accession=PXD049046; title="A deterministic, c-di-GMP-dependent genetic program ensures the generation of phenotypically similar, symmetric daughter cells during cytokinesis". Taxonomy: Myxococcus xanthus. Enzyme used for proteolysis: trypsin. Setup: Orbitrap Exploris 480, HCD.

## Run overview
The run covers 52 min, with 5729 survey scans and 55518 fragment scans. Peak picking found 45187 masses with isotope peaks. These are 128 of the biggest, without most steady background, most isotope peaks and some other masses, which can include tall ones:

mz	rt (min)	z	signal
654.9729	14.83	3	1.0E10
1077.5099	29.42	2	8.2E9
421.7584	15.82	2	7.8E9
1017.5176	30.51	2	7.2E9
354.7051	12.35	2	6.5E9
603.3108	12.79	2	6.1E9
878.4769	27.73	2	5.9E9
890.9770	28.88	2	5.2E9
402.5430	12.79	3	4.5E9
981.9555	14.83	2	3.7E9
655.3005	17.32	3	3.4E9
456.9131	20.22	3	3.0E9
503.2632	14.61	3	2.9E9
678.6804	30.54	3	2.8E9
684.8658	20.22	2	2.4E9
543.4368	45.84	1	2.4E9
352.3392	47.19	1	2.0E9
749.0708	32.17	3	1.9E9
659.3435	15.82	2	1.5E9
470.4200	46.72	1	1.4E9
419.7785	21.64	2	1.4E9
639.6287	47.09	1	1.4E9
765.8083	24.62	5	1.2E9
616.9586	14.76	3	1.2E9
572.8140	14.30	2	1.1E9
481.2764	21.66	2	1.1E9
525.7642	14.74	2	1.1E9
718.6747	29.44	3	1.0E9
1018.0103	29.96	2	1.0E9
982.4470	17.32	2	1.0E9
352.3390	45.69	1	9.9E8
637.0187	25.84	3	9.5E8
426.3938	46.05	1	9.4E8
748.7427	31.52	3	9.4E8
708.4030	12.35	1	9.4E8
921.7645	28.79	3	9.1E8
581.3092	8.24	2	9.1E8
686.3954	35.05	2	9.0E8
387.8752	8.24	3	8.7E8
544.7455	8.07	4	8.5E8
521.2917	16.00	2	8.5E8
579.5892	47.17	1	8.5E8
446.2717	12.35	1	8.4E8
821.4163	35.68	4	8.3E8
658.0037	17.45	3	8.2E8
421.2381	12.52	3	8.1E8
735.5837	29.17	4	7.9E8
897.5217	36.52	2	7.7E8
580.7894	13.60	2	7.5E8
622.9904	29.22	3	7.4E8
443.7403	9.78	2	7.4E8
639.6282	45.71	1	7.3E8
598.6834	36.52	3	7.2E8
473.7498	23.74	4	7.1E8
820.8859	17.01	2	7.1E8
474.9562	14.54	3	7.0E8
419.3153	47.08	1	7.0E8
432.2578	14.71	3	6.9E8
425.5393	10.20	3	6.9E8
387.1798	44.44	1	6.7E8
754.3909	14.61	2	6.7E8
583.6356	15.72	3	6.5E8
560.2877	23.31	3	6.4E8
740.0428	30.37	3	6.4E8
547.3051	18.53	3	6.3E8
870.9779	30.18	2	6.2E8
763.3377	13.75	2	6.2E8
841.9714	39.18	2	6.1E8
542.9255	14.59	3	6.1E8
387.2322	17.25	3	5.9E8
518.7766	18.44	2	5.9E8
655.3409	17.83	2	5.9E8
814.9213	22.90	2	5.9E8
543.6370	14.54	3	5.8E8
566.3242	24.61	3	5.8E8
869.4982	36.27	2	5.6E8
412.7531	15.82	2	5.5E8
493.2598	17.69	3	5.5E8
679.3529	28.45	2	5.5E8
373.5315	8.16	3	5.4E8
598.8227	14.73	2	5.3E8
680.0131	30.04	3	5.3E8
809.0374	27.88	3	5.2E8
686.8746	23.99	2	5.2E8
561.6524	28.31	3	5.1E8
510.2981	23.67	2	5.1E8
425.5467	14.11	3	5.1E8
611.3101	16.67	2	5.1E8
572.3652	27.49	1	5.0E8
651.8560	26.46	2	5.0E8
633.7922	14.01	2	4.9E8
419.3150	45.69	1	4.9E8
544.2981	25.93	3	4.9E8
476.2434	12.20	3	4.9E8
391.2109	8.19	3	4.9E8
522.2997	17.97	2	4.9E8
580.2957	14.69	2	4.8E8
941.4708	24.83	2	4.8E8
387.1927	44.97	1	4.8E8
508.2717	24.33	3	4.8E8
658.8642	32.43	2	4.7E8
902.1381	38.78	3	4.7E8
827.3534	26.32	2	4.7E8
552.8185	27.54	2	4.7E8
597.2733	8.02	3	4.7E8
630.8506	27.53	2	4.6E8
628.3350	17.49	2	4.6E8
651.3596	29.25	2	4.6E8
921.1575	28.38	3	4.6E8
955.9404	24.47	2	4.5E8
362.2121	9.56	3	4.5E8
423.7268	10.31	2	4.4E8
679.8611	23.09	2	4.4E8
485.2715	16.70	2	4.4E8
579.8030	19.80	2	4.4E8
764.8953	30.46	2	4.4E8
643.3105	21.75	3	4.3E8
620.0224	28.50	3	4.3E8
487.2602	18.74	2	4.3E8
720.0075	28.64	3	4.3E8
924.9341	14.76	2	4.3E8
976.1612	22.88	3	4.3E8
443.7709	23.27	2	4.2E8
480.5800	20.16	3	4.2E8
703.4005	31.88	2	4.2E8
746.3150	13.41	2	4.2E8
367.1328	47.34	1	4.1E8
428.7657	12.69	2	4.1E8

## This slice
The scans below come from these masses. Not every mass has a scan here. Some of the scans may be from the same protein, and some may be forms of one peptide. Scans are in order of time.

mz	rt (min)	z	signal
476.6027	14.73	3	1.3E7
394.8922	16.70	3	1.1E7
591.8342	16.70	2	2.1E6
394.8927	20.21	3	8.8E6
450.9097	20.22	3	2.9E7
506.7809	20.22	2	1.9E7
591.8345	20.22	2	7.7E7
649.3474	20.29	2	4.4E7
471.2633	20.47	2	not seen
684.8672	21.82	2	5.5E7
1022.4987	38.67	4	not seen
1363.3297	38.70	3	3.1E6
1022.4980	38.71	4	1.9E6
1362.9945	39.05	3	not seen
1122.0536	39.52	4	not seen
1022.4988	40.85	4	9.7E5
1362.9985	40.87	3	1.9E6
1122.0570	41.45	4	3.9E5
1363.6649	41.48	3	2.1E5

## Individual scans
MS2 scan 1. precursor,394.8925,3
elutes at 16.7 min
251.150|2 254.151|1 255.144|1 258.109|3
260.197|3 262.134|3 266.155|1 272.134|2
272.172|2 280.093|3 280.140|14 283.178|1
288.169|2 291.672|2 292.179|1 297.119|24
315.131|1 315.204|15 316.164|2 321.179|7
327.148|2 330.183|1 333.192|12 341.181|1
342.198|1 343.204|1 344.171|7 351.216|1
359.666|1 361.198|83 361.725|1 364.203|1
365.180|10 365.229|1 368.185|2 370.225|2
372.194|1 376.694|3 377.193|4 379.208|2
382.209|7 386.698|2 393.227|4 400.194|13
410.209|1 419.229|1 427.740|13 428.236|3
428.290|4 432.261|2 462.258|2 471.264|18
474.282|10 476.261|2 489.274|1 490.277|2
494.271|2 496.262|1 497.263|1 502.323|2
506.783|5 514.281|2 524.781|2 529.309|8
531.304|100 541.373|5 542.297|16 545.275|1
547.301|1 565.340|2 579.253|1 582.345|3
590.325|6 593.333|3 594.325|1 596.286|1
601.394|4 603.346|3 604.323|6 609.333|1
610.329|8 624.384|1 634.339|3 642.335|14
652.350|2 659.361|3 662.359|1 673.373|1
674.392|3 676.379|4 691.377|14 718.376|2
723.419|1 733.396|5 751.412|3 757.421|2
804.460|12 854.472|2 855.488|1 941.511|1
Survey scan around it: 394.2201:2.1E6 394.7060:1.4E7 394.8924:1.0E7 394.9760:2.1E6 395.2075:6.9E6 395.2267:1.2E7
Proposed peptide: VAAHITGTVWK - 99%
Source protein: Acetyl-CoA carboxylase biotin carboxyl carrier protein subunit (BHS09_27985, Q1A7N3)
Peak annotations: 280.14 = internal-AAH, 288.17 = b6-H2O++, 316.16 = y2-NH3, 333.19 = y2, 351.22 = a4, 361.20 = b4-H2O, 379.21 = b4, 393.23 = internal-AAHI, 432.26 = y3, 462.26 = y8-H2O++, 471.26 = y8++, 474.28 = b5-H2O, 506.78 = y9++, 542.30 = y10++, 590.33 = y5, 593.33 = b6, 673.37 = y6-H2O, 691.38 = y6, 723.42 = a8, 733.40 = b8-H2O, 751.41 = b8, 804.46 = y7, 941.51 = y8

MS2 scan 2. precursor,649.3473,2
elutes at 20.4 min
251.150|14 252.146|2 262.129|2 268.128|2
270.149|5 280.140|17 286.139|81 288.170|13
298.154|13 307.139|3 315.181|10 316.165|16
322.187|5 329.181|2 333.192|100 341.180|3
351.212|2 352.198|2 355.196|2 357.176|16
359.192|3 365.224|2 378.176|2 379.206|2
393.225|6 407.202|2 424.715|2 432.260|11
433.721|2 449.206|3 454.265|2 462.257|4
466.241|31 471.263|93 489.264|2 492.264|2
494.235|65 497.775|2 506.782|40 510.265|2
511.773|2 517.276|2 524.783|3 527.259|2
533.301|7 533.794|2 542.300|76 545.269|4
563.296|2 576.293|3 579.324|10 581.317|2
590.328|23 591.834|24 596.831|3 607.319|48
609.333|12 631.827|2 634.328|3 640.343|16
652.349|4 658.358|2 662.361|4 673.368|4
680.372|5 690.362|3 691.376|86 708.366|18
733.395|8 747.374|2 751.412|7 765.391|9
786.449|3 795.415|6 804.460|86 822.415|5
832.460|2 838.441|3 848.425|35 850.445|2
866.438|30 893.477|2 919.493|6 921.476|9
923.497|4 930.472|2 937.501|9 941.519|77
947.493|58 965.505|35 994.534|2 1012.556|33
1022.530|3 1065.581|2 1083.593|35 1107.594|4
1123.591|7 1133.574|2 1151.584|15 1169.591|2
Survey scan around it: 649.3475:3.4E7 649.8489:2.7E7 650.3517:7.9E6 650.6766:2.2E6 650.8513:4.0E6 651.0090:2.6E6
Against scan 1, this peptide measures about 115.02 Da heavier. The peaks in common include that scan's y3, y5, y6, y7, y8, y8++, y9++ and y10++. Shifted by that mass: scan 1's b4 to 494.24 (b5 here), b6 to 708.37 (b7 here), b8 to 866.44 (b9 here).
Proposed peptide: DVAAHITGTVWK - 99%
Source protein: Acetyl-CoA carboxylase biotin carboxyl carrier protein subunit (BHS09_27985, Q1A7N3)
Peak annotations: 251.15 = internal-HI, 268.13 = b3-H2O, 280.14 = internal-AAH, 286.14 = b3, 315.18 = y2-H2O, 316.17 = y2-NH3, 322.19 = internal-AHI, 329.18 = a4, 333.19 = y2, 352.20 = internal-HIT, 357.18 = b4, 359.19 = internal-TGTV, 379.21 = internal-VAAH, 393.23 = internal-AAHI, 424.72 = b9-H2O++, 432.26 = y3, 433.72 = b9++, 462.26 = y8-H2O++, 466.24 = a5, 471.26 = y8++, 494.24 = b5, 497.78 = y9-H2O++, 506.78 = y9++, 542.30 = y10++, 576.29 = b11++, 579.32 = a6, 590.33 = y5, 591.83 = y11++, 607.32 = b6, 640.34 = prec-H2O++, 673.37 = y6-H2O, 680.37 = a7, 690.36 = b7-H2O, 691.38 = y6, 708.37 = b7, 747.37 = b8-H2O, 765.39 = b8, 786.45 = y7-H2O, 804.46 = y7, 838.44 = a9, 848.43 = b9-H2O, 866.44 = b9, 941.52 = y8, 947.49 = b10-H2O, 965.51 = b10, 1012.56 = y9, 1065.58 = y10-H2O, 1083.59 = y10, 1123.59 = a11, 1133.57 = b11-H2O, 1151.58 = b11

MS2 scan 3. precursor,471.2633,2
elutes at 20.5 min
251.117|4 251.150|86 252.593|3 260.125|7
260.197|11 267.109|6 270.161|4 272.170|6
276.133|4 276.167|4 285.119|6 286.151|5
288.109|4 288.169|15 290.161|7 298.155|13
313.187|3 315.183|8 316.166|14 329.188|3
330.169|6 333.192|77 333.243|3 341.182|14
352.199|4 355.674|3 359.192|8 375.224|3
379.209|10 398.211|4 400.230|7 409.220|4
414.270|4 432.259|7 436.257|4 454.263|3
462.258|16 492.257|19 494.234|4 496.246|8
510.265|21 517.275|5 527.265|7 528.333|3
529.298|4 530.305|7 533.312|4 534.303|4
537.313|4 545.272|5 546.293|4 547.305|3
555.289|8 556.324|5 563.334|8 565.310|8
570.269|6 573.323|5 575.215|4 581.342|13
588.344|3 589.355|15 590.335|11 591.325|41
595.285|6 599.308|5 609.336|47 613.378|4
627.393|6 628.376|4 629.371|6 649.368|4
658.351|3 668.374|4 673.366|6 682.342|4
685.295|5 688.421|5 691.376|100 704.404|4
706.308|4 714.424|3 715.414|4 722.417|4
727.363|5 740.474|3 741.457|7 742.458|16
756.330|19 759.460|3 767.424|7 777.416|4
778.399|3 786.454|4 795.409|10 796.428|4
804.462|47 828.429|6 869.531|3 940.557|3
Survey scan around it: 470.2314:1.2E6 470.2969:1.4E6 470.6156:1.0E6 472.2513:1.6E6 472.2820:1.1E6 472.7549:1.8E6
Compared with scan 1, this peptide measures about 241.14 Da lighter. Shared peaks include scan 1's y2, y3, y5, y6 and y7. Moved by the same mass: that scan's b6 to 352.20 (b3 here), b8 to 510.27 (b5 here).
Proposed peptide: HITGTVWK - 99%
Source protein: Acetyl-CoA carboxylase biotin carboxyl carrier protein subunit (BHS09_27985, Q1A7N3)
Peak annotations: 251.15 = b2, 260.13 = internal-TGT, 315.18 = y2-H2O, 316.17 = y2-NH3, 333.19 = y2, 352.20 = b3, 359.19 = internal-TGTV, 398.21 = b7++, 409.22 = b4, 432.26 = y3, 462.26 = prec-H2O++, 492.26 = b5-H2O, 510.27 = b5, 533.31 = y4, 581.34 = a6, 590.34 = y5, 591.33 = b6-H2O, 609.34 = b6, 673.37 = y6-H2O, 691.38 = y6, 767.42 = a7, 786.45 = y7-H2O, 795.41 = b7, 804.46 = y7

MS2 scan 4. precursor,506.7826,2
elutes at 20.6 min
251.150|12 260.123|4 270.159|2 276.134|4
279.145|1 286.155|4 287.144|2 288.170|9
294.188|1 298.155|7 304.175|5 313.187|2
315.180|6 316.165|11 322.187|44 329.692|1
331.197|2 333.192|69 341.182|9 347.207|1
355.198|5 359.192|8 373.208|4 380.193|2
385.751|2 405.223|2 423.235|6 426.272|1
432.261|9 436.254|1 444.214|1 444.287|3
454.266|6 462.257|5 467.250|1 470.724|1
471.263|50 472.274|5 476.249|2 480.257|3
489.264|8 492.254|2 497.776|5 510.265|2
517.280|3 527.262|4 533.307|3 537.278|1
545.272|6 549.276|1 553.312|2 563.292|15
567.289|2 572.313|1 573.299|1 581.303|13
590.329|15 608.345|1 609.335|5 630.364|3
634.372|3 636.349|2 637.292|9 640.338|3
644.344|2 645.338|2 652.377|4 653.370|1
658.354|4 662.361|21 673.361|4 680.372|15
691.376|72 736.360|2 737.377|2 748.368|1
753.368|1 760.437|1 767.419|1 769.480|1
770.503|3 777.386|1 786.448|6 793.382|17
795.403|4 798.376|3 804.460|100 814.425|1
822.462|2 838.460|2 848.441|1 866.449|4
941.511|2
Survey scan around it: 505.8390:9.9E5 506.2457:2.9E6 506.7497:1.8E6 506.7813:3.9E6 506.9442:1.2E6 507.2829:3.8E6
Relative to scan 3, this peptide measures about 71.04 Da heavier. The peaks in common include scan 3's y2, y3, y4, y5, y6 and y7. Shifted by that mass: that scan's b2 to 322.19 (b3 here), b3 to 423.24 (b4 here), b4 to 480.26 (b5 here), b5 to 581.30 (b6 here), b6 to 680.37 (b7 here).
Proposed peptide: AHITGTVWK - 99%
Source protein: Acetyl-CoA carboxylase biotin carboxyl carrier protein subunit (BHS09_27985, Q1A7N3)
Peak annotations: 251.15 = internal-HI, 260.12 = internal-TGT, 286.16 = internal-VW, 304.18 = b3-H2O, 315.18 = y2-H2O, 316.17 = y2-NH3, 322.19 = b3, 333.19 = y2, 359.19 = internal-TGTV, 373.21 = internal-ITGT, 405.22 = b4-H2O, 423.24 = b4, 432.26 = y3, 462.26 = y8-H2O++, 471.26 = y8++, 480.26 = b5, 497.78 = prec-H2O++, 533.31 = y4, 553.31 = a6, 563.29 = b6-H2O, 572.31 = y5-H2O, 573.30 = y5-NH3, 581.30 = b6, 590.33 = y5, 652.38 = a7, 662.36 = b7-H2O, 673.36 = y6-H2O, 680.37 = b7, 691.38 = y6, 786.45 = y7-H2O, 804.46 = y7, 838.46 = a8, 848.44 = b8-H2O, 866.45 = b8, 941.51 = y8

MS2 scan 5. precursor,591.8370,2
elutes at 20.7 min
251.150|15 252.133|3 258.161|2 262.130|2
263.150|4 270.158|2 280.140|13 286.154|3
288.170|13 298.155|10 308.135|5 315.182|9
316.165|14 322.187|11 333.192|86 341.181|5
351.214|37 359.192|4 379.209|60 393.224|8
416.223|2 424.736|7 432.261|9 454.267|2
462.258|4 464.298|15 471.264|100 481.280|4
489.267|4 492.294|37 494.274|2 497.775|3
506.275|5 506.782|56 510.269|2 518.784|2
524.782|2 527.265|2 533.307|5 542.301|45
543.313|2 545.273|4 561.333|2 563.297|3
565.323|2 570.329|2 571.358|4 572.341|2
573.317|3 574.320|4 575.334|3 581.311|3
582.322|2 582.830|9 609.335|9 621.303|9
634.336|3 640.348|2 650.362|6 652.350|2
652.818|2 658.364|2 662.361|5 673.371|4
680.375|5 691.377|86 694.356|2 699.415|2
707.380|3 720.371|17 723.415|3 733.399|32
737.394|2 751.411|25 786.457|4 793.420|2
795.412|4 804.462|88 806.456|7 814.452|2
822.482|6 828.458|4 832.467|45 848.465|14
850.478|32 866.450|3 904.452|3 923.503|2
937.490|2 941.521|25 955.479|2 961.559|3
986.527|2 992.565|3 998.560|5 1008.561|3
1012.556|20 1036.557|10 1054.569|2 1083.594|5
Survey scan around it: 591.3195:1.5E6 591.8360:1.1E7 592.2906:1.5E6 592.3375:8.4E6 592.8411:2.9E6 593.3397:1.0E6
The same neutral mass as scan 1, in a different charge state, but 4 min later. Recurring here: scan 1's y2, y3, y6, y7, y8, y8++, y9++ and y10++.
Proposed peptide: VAAHITGTVWK - 99%
Source protein: Acetyl-CoA carboxylase biotin carboxyl carrier protein subunit (BHS09_27985, Q1A7N3)
Peak annotations: 251.15 = internal-HI, 258.16 = internal-VW-CO, 280.14 = internal-AAH, 286.15 = internal-VW, 288.17 = b6-H2O++, 315.18 = y2-H2O, 316.17 = y2-NH3, 322.19 = internal-AHI, 333.19 = y2, 351.21 = a4, 359.19 = internal-TGTV, 379.21 = b4, 393.22 = internal-AAHI, 432.26 = y3, 462.26 = y8-H2O++, 464.30 = a5, 471.26 = y8++, 492.29 = b5, 497.78 = y9-H2O++, 506.78 = y9++, 518.78 = b10++, 533.31 = y4, 542.30 = y10++, 575.33 = b6-H2O, 582.83 = prec-H2O++, 650.36 = b7, 673.37 = y6-H2O, 691.38 = y6, 723.42 = a8, 733.40 = b8-H2O, 751.41 = b8, 786.46 = y7-H2O, 804.46 = y7, 822.48 = a9, 832.47 = b9-H2O, 850.48 = b9, 923.50 = y8-H2O, 941.52 = y8, 1008.56 = a10, 1012.56 = y9, 1036.56 = b10, 1083.59 = y10

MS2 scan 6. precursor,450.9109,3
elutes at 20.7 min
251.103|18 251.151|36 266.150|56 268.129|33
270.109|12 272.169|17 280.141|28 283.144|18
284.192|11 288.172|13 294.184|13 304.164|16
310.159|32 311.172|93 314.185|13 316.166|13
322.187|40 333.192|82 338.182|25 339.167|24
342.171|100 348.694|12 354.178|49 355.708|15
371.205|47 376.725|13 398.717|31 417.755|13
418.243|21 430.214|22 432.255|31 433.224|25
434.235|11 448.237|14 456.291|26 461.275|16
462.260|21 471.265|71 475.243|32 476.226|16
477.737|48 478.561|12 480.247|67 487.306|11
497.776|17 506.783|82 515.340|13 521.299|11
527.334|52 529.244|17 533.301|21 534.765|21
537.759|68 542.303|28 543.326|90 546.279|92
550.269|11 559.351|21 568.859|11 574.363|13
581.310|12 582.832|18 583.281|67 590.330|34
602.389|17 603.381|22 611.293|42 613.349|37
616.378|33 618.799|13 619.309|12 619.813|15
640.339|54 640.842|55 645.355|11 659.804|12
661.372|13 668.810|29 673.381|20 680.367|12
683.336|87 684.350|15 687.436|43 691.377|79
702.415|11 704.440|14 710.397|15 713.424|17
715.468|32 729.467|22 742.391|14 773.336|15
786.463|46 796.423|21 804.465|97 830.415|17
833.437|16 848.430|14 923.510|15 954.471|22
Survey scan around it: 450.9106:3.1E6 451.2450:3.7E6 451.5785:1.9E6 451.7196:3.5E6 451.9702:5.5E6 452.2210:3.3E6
Proposed peptide: unknown

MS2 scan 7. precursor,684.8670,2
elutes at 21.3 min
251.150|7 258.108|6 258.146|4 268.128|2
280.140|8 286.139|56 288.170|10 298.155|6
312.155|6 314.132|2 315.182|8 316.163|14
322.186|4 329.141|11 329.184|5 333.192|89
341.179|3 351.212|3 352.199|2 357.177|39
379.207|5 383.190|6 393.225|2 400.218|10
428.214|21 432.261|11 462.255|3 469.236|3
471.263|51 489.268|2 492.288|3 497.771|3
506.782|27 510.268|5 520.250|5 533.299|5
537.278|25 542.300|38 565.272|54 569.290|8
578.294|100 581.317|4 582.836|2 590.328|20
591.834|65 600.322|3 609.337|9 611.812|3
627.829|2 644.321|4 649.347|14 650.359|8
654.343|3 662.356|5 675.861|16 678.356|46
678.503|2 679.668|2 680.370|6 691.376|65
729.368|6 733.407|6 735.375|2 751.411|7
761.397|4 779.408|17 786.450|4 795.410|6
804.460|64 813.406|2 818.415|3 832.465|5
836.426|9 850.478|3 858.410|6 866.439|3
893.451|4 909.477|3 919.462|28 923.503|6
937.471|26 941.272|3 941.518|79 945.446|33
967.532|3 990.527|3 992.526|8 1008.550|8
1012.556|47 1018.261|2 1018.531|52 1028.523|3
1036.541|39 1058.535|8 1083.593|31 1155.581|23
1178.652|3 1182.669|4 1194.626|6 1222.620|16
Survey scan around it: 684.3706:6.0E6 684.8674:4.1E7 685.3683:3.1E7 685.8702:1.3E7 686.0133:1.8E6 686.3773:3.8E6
Against scan 2, the neutral mass is about 71.04 Da heavier. The peaks in common include scan 2's y7, y8, y8++, y9, y9++, y10, y10++ and y11++. Shifted by that mass: scan 2's b3 to 357.18 (b4 here), b4 to 428.21 (b5 here), b5 to 565.27 (b6 here), b6 to 678.36 (b7 here), b7 to 779.41 (b8 here).
Proposed peptide: ADVAAHITGTVWK - 99%
Source protein: Acetyl-CoA carboxylase biotin carboxyl carrier protein subunit (BHS09_27985, Q1A7N3)
Peak annotations: 251.15 = internal-HI, 258.15 = a3, 268.13 = b3-H2O, 280.14 = internal-AAH, 286.14 = b3, 315.18 = y2-H2O, 316.16 = y2-NH3, 322.19 = internal-AHI, 329.18 = a4, 333.19 = y2, 352.20 = internal-HIT, 357.18 = b4, 379.21 = internal-VAAH, 393.23 = internal-AAHI, 400.22 = a5, 428.21 = b5, 432.26 = y3, 462.26 = y8-H2O++, 469.24 = b10++, 471.26 = y8++, 497.77 = y9-H2O++, 506.78 = y9++, 537.28 = a6, 542.30 = y10++, 565.27 = b6, 590.33 = y5, 591.83 = y11++, 611.81 = b12++, 649.35 = y12++, 650.36 = a7, 675.86 = prec-H2O++, 678.36 = b7, 691.38 = y6, 751.41 = a8, 761.40 = b8-H2O, 779.41 = b8, 786.45 = y7-H2O, 804.46 = y7, 818.42 = b9-H2O, 836.43 = b9, 909.48 = a10, 919.46 = b10-H2O, 923.50 = y8-H2O, 937.47 = b10, 941.52 = y8, 1008.55 = a11, 1012.56 = y9, 1018.53 = b11-H2O, 1036.54 = b11, 1083.59 = y10, 1182.67 = y11, 1194.63 = a12, 1222.62 = b12

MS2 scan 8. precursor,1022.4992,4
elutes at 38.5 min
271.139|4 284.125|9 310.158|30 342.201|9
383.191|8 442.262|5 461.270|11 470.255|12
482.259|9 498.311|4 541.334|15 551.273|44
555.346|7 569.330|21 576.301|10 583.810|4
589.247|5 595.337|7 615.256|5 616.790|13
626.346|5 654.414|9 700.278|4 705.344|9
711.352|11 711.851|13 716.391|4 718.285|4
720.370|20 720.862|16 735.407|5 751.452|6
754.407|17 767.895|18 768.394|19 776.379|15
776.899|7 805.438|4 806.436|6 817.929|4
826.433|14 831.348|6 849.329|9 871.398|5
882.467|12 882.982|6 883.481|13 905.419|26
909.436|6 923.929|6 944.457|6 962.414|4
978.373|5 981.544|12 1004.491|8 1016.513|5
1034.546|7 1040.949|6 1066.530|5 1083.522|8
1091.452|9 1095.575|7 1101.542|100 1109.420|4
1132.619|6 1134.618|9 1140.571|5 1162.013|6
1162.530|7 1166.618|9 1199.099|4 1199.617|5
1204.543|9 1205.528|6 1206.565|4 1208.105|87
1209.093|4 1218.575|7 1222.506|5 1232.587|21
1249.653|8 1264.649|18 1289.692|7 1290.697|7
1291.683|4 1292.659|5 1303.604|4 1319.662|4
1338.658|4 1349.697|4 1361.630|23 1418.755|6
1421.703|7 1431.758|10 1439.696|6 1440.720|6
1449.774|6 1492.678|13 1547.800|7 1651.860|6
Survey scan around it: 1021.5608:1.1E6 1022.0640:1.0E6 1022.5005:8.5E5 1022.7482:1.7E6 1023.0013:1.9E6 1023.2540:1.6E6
Proposed peptide: IEVQVGQQVNAGDTLVILESM[+15.9949]K[+226.0776]MEMPVEAEDGGTVK - 85%
Source protein: Acetyl-CoA carboxylase biotin carboxyl carrier protein subunit (BHS09_27985, Q1A7N3)
Peak annotations: 342.20 = b3, 442.26 = a4, 461.27 = y5, 470.26 = b4, 541.33 = a5, 551.27 = y11++, 569.33 = b5, 576.30 = y6, 589.25 = internal-SM[+15.9949]K[+226.0776], 616.79 = y12++, 626.35 = b6, 705.34 = y7, 718.29 = internal-ESM[+15.9949]K[+226.0776], 754.41 = b7, 776.38 = y8, 882.47 = b8, 905.42 = y9, 923.93 = y15++, 981.54 = b9, 1004.49 = y10, 1040.95 = y17++, 1083.52 = y11-H2O, 1095.58 = b10, 1101.54 = y11, 1162.01 = y19++, 1166.62 = b11, 1206.57 = y32+++, 1218.58 = y20++, 1232.59 = y12, 1338.66 = b13, 1361.63 = y13, 1421.70 = b14-H2O, 1439.70 = b14, 1492.68 = y14, 1651.86 = b16

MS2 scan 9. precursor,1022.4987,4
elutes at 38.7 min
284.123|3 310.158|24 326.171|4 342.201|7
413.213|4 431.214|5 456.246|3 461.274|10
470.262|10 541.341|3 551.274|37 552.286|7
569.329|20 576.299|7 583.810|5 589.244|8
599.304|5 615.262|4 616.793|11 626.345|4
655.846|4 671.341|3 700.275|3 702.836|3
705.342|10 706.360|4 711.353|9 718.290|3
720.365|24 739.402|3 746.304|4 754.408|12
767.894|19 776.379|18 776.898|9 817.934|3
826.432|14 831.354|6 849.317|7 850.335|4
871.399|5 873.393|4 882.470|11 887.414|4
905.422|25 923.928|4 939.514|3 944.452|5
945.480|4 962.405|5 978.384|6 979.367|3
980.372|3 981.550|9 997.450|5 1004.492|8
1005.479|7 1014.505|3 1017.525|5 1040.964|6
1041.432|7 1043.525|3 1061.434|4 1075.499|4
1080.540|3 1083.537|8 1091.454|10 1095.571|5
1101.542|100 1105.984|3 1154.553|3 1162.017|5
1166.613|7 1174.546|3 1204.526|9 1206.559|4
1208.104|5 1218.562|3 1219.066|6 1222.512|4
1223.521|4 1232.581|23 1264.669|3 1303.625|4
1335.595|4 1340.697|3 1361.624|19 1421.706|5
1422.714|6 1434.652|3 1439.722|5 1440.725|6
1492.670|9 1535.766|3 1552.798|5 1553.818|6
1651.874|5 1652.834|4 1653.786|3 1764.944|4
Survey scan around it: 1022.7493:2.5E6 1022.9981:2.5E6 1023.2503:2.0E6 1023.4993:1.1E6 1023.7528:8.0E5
Same precursor as scan 8 and at about the same time. Recurring here: scan 8's y12++, y13, y14, y15++, y17++, y19++, y20++ and y32+++.
Proposed peptide: IEVQVGQQVNAGDTLVILESM[+15.9949]K[+226.0776]MEMPVEAEDGGTVK - 90%
Source protein: Acetyl-CoA carboxylase biotin carboxyl carrier protein subunit (BHS09_27985, Q1A7N3)
Peak annotations: 326.17 = internal-PVE, 342.20 = b3, 413.21 = internal-QVGQ, 456.25 = internal-EVQV, 461.27 = y5, 470.26 = b4, 551.27 = y11++, 569.33 = b5, 576.30 = y6, 589.24 = internal-SM[+15.9949]K[+226.0776], 615.26 = internal-K[+226.0776]ME, 616.79 = y12++, 626.35 = b6, 705.34 = y7, 718.29 = internal-ESM[+15.9949]K[+226.0776], 746.30 = internal-K[+226.0776]MEM, 754.41 = b7, 776.38 = y8, 882.47 = b8, 887.41 = y9-H2O, 905.42 = y9, 923.93 = y15++, 981.55 = b9, 997.45 = y16++, 1004.49 = y10, 1040.96 = y17++, 1083.54 = y11-H2O, 1095.57 = b10, 1101.54 = y11, 1154.55 = y30+++, 1162.02 = y19++, 1166.61 = b11, 1206.56 = y32+++, 1218.56 = y20++, 1219.07 = y20++ 13C, 1232.58 = y12, 1361.62 = y13, 1421.71 = b14-H2O, 1422.71 = b14-H2O 13C, 1439.72 = b14, 1440.73 = b14 13C, 1492.67 = y14, 1535.77 = b15-NH3, 1552.80 = b15, 1651.87 = b16, 1764.94 = b17

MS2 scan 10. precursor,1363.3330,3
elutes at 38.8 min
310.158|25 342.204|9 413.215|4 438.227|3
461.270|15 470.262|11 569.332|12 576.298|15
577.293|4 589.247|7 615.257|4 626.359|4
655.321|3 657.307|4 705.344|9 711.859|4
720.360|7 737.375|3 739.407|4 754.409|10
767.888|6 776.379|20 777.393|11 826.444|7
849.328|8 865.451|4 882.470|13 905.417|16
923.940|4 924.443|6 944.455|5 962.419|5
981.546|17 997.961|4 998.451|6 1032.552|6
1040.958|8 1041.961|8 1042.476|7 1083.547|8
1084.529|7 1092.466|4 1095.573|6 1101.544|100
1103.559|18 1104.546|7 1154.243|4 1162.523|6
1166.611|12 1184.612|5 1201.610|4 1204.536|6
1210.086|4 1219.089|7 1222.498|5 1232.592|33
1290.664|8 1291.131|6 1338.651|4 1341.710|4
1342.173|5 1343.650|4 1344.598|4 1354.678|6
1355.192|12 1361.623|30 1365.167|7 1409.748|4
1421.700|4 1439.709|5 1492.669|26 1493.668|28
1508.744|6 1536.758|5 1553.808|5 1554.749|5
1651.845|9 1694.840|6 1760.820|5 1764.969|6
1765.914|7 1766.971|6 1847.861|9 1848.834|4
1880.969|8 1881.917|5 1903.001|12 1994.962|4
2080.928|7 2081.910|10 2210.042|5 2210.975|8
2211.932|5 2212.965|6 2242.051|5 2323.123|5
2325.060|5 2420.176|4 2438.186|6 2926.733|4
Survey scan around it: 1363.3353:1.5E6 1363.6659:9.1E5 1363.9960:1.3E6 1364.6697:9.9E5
Proposed peptide: IEVQVGQQVNAGDTLVILESM[+15.9949]K[+226.0776]MEMPVEAEDGGTVK with an M+1 precursor - 90%
Source protein: Acetyl-CoA carboxylase biotin carboxyl carrier protein subunit (BHS09_27985, Q1A7N3)
Peak annotations: 342.20 = b3, 413.22 = internal-QVGQ, 461.27 = y5, 470.26 = b4, 569.33 = b5, 576.30 = y6, 589.25 = internal-SM[+15.9949]K[+226.0776], 626.36 = b6, 705.34 = y7, 737.38 = b7-NH3, 754.41 = b7, 776.38 = y8, 865.45 = b8-NH3, 882.47 = b8, 905.42 = y9, 923.94 = y15++, 924.44 = y15++ 13C, 981.55 = b9, 1040.96 = y17++, 1083.55 = y11-H2O, 1084.53 = y11-NH3, 1095.57 = b10, 1101.54 = y11, 1166.61 = b11, 1232.59 = y12, 1338.65 = b13, 1344.60 = y13-NH3, 1354.68 = b23-H2O++, 1355.19 = b23-NH3++, 1361.62 = y13, 1421.70 = b14-H2O, 1439.71 = b14, 1492.67 = y14, 1493.67 = y14 13C, 1651.85 = b16, 1764.97 = b17, 2080.93 = y17

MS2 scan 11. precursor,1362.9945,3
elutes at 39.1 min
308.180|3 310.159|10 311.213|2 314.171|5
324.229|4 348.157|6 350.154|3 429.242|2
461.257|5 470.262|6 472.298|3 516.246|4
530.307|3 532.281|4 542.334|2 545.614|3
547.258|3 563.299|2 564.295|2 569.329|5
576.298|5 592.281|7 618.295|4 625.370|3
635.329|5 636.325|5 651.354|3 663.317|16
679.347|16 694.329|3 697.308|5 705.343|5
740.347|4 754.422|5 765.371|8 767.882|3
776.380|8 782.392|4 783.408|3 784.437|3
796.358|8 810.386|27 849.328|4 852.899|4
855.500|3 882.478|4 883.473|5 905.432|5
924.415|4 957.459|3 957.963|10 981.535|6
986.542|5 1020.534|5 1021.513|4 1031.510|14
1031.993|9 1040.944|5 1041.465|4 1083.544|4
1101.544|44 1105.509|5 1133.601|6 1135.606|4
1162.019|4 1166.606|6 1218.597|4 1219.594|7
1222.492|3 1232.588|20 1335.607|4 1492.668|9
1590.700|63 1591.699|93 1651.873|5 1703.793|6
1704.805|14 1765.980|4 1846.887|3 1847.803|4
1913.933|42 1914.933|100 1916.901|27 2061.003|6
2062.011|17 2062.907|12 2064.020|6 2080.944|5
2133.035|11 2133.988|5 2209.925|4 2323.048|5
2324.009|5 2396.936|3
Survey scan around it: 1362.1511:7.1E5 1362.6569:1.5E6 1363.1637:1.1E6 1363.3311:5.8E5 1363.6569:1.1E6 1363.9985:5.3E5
Proposed peptide: IEVQVGQQVNAGDTLVILESM[+15.9949]K[+226.0776]MEMPVEAEDGGTVK - 35%
Source protein: Acetyl-CoA carboxylase biotin carboxyl carrier protein subunit (BHS09_27985, Q1A7N3), if the peptide is right
Peak annotations: 470.26 = b4, 569.33 = b5, 576.30 = y6, 705.34 = y7, 754.42 = b7, 776.38 = y8, 882.48 = b8, 905.43 = y9, 981.54 = b9, 1040.94 = y17++, 1083.54 = y11-H2O, 1101.54 = y11, 1162.02 = y19++, 1166.61 = b11, 1232.59 = y12, 1492.67 = y14, 1651.87 = b16, 1913.93 = y34-H2O++, 2062.91 = y17-H2O, 2080.94 = y17, 2209.93 = y18, 2323.05 = y19

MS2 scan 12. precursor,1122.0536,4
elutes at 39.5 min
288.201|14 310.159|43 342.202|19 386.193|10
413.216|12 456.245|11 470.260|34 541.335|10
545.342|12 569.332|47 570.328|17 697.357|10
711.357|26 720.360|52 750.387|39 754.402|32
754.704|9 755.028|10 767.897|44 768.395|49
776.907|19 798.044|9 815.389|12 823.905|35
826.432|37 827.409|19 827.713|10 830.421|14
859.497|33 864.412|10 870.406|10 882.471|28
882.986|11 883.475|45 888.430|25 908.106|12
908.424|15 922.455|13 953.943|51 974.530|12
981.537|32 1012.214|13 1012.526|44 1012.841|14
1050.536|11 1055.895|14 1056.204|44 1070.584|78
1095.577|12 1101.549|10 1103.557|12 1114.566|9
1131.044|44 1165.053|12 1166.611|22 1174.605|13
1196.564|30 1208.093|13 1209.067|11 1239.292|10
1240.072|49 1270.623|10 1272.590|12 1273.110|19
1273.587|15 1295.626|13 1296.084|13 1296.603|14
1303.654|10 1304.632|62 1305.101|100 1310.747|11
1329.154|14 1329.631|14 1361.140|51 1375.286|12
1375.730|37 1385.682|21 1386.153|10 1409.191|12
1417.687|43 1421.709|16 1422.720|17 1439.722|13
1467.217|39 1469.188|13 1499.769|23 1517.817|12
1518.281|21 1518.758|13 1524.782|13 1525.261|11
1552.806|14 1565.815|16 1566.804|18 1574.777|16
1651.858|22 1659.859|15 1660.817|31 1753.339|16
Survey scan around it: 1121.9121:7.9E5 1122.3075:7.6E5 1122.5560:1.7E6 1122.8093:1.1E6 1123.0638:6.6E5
Compared with scan 8, the neutral mass is about 398.22 Da heavier. Recurring here: that scan's b5, b7, b8, b9, b10, b11, b14 and b16. Shifted by that mass: that scan's y5 to 859.50 (y8 here), y6 to 974.53 (y9 here), y7 to 1103.56 (y10 here), y8 to 1174.61 (y11 here), y9 to 1303.65 (y12 here).
Proposed peptide: IEVQVGQQVNAGDTLVILESMK[+226.0776]MEM[+15.9949]PVEAEDGGTVKEIR - 90%
Source protein: Acetyl-CoA carboxylase biotin carboxyl carrier protein subunit (BHS09_27985, Q1A7N3)
Peak annotations: 288.20 = y2, 342.20 = b3, 413.22 = internal-QVGQ, 456.25 = internal-EVQV, 470.26 = b4, 541.34 = a5, 545.34 = y4, 569.33 = b5, 750.39 = y14++, 754.40 = b7, 798.04 = y19+++, 815.39 = y15-NH3++, 823.91 = y15++, 859.50 = y8, 882.47 = b8, 888.43 = y16++, 953.94 = y17++, 974.53 = y9, 981.54 = b9, 1095.58 = b10, 1103.56 = y10, 1131.04 = y18++, 1166.61 = b11, 1174.61 = y11, 1196.56 = y19++, 1240.07 = y20++, 1296.08 = y21-NH3++, 1303.65 = y12, 1361.14 = y22++, 1385.68 = y13-NH3, 1417.69 = y23++, 1421.71 = b14-H2O, 1422.72 = b14-H2O 13C, 1439.72 = b14, 1467.22 = y24++, 1499.77 = y14, 1552.81 = b15, 1651.86 = b16

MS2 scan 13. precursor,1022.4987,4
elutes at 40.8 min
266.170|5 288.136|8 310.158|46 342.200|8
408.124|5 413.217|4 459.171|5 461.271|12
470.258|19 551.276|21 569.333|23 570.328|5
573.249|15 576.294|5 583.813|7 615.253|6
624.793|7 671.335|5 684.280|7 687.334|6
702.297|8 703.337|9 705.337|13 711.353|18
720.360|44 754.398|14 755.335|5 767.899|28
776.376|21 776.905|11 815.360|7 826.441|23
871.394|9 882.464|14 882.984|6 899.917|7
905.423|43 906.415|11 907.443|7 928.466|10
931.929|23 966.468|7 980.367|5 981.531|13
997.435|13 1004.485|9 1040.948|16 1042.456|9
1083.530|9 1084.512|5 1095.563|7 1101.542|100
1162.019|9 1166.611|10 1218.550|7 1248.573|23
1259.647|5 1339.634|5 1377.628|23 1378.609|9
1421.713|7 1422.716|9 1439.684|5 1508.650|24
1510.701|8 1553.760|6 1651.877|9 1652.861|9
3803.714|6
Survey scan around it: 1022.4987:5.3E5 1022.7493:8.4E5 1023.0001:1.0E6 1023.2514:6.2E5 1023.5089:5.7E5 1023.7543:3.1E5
The same precursor as scan 9, but 2 min later. A modification may sit on another residue here, which would move the fragments between the two sites. Recurring here: scan 9's y9, y10, y11, y11++, y16++, y17++, y19++ and y20++.
Proposed peptide: IEVQVGQQVNAGDTLVILESMK[+226.0776]MEM[+15.9949]PVEAEDGGTVK - 90%
Source protein: Acetyl-CoA carboxylase biotin carboxyl carrier protein subunit (BHS09_27985, Q1A7N3)
Peak annotations: 342.20 = b3, 408.12 = internal-MEM[+15.9949], 461.27 = y5, 470.26 = b4, 551.28 = y11++, 569.33 = b5, 573.25 = internal-SMK[+226.0776], 576.29 = y6, 624.79 = y12++, 687.33 = y7-H2O, 705.34 = y7, 754.40 = b7, 776.38 = y8, 882.46 = b8, 899.92 = y15-CH4SO++, 905.42 = y9, 931.93 = y15++, 981.53 = b9, 997.44 = y16++, 1004.49 = y10, 1040.95 = y17++, 1083.53 = y11-H2O, 1084.51 = y11-NH3, 1095.56 = b10, 1101.54 = y11, 1162.02 = y19++, 1166.61 = b11, 1218.55 = y20++, 1248.57 = y12, 1377.63 = y13, 1421.71 = b14-H2O, 1422.72 = b14-H2O 13C, 1439.68 = b14, 1508.65 = y14, 1651.88 = b16

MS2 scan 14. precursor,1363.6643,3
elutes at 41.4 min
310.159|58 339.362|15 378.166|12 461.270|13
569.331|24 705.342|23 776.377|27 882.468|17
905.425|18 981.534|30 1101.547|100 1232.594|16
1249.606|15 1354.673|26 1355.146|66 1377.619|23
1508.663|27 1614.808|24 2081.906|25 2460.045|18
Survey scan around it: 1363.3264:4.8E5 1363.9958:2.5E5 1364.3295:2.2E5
Proposed peptide: IEVQVGQQVNAGDTLVILESMK[+226.0776]MEM[+15.9949]PVEAEDGGTVK with an M+2 precursor - 25% or IEVQVGQQVNAGDTLVILESMK[+226.0776]M[+15.9949]EMPVEAEDGGTVK with an M+2 precursor - 15%
Source protein: Acetyl-CoA carboxylase biotin carboxyl carrier protein subunit (BHS09_27985, Q1A7N3), if the peptide is right
Peak annotations, taking the likeliest candidate: 461.27 = y5, 569.33 = b5, 705.34 = y7, 776.38 = y8, 882.47 = b8, 905.43 = y9, 981.53 = b9, 1101.55 = y11, 1377.62 = y13, 1508.66 = y14

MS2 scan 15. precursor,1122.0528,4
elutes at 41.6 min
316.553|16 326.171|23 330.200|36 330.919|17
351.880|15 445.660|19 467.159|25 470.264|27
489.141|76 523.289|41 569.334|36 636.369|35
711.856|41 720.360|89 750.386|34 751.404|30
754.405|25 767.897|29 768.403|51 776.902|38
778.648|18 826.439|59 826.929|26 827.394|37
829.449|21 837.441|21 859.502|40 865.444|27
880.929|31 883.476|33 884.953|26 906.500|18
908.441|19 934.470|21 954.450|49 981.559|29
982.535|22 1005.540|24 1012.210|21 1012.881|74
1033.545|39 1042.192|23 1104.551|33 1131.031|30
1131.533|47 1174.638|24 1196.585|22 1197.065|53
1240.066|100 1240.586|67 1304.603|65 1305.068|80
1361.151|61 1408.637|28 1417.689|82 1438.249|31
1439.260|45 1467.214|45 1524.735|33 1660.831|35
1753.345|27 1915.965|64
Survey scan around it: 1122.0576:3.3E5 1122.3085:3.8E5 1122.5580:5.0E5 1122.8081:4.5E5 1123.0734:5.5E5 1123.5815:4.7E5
Proposed peptide: IEVQVGQQVNAGDTLVILESMK[+226.0776]MEM[+15.9949]PVEAEDGGTVKEIR - 20% or IEVQVGQQVNAGDTLVILESMK[+226.0776]M[+15.9949]EMPVEAEDGGTVKEIR - 15%
Source protein: Acetyl-CoA carboxylase biotin carboxyl carrier protein subunit (BHS09_27985, Q1A7N3), if the peptide is right
Peak annotations, taking the likeliest candidate: 326.17 = internal-PVE, 470.26 = b4, 569.33 = b5, 750.39 = y14++, 754.41 = b7, 859.50 = y8, 865.44 = b8-NH3, 1131.03 = y18++, 1131.53 = y18++ 13C, 1240.07 = y20++, 1304.60 = y21++, 1361.15 = y22++, 1417.69 = y23++, 1467.21 = y24++

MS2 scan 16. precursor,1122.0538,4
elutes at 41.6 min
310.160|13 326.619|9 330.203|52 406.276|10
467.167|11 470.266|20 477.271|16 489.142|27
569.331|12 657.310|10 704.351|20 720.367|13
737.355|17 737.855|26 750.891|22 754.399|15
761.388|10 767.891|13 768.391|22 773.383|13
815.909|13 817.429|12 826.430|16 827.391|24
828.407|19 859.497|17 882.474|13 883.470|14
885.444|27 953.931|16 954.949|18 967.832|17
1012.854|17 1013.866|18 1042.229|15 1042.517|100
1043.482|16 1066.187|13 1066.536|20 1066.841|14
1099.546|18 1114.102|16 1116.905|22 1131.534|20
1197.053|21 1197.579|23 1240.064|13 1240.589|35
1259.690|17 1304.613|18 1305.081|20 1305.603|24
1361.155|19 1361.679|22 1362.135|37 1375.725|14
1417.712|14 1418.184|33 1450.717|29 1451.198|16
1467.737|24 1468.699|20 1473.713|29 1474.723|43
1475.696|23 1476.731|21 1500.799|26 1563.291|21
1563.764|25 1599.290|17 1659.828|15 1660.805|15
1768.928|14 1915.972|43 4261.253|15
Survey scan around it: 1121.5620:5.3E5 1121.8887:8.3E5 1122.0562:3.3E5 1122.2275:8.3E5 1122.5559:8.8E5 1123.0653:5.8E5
Proposed peptide: IEVQVGQQVNAGDTLVILESMK[+226.0776]M[+15.9949]EMPVEAEDGGTVKEIR - 20% or IEVQVGQQVNAGDTLVILESM[+15.9949]K[+226.0776]MEMPVEAEDGGTVKEIR - 15%
Source protein: Acetyl-CoA carboxylase biotin carboxyl carrier protein subunit (BHS09_27985, Q1A7N3), if the peptide is right
Peak annotations, taking the likeliest candidate: 470.27 = b4, 569.33 = b5, 754.40 = b7, 815.91 = y15++, 859.50 = y8, 882.47 = b8, 883.47 = b8 13C, 953.93 = y17++, 1240.06 = y20++, 1304.61 = y21++, 1361.16 = y22++

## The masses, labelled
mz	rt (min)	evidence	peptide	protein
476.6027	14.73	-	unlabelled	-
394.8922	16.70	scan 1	VAAHITGTVWK	Acetyl-CoA carboxylase biotin carboxyl carrier protein subunit (Q1A7N3)
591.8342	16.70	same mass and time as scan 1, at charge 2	VAAHITGTVWK	Acetyl-CoA carboxylase biotin carboxyl carrier protein subunit (Q1A7N3)
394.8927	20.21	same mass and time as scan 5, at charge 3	VAAHITGTVWK	Acetyl-CoA carboxylase biotin carboxyl carrier protein subunit (Q1A7N3)
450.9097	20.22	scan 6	unlabelled	-
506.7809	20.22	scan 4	AHITGTVWK	Acetyl-CoA carboxylase biotin carboxyl carrier protein subunit (Q1A7N3)
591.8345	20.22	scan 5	VAAHITGTVWK	Acetyl-CoA carboxylase biotin carboxyl carrier protein subunit (Q1A7N3)
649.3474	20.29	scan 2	DVAAHITGTVWK	Acetyl-CoA carboxylase biotin carboxyl carrier protein subunit (Q1A7N3)
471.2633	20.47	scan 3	HITGTVWK	Acetyl-CoA carboxylase biotin carboxyl carrier protein subunit (Q1A7N3)
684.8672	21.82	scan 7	ADVAAHITGTVWK	Acetyl-CoA carboxylase biotin carboxyl carrier protein subunit (Q1A7N3)
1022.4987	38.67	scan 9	IEVQVGQQVNAGDTLVILESM[+15.9949]K[+226.0776]MEMPVEAEDGGTVK	Acetyl-CoA carboxylase biotin carboxyl carrier protein subunit (Q1A7N3)
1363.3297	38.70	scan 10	IEVQVGQQVNAGDTLVILESM[+15.9949]K[+226.0776]MEMPVEAEDGGTVK with an M+1 precursor	Acetyl-CoA carboxylase biotin carboxyl carrier protein subunit (Q1A7N3)
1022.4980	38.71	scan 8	IEVQVGQQVNAGDTLVILESM[+15.9949]K[+226.0776]MEMPVEAEDGGTVK	Acetyl-CoA carboxylase biotin carboxyl carrier protein subunit (Q1A7N3)
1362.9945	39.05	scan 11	IEVQVGQQVNAGDTLVILESM[+15.9949]K[+226.0776]MEMPVEAEDGGTVK (only a guess)	Acetyl-CoA carboxylase biotin carboxyl carrier protein subunit (Q1A7N3), if the peptide is right
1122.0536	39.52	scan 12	IEVQVGQQVNAGDTLVILESMK[+226.0776]MEM[+15.9949]PVEAEDGGTVKEIR	Acetyl-CoA carboxylase biotin carboxyl carrier protein subunit (Q1A7N3)
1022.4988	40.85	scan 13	IEVQVGQQVNAGDTLVILESMK[+226.0776]MEM[+15.9949]PVEAEDGGTVK	Acetyl-CoA carboxylase biotin carboxyl carrier protein subunit (Q1A7N3)
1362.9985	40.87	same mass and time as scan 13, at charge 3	IEVQVGQQVNAGDTLVILESMK[+226.0776]MEM[+15.9949]PVEAEDGGTVK	Acetyl-CoA carboxylase biotin carboxyl carrier protein subunit (Q1A7N3)
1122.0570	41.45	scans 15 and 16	IEVQVGQQVNAGDTLVILESMK[+226.0776]MEM[+15.9949]PVEAEDGGTVKEIR (only a guess)	Acetyl-CoA carboxylase biotin carboxyl carrier protein subunit (Q1A7N3), if the peptide is right
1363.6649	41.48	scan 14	IEVQVGQQVNAGDTLVILESMK[+226.0776]MEM[+15.9949]PVEAEDGGTVK with an M+2 precursor (only a guess)	Acetyl-CoA carboxylase biotin carboxyl carrier protein subunit (Q1A7N3), if the peptide is right

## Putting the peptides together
- Scans 1, 2, 3, 4, 5, 7, 8, 9, 10, 12 and 13: 7 peptides of Acetyl-CoA carboxylase biotin carboxyl carrier protein subunit (BHS09_27985, Q1A7N3). These scans cover residues 2-53 of its 70 residues. Scans 11, 14, 15 and 16 may belong here too.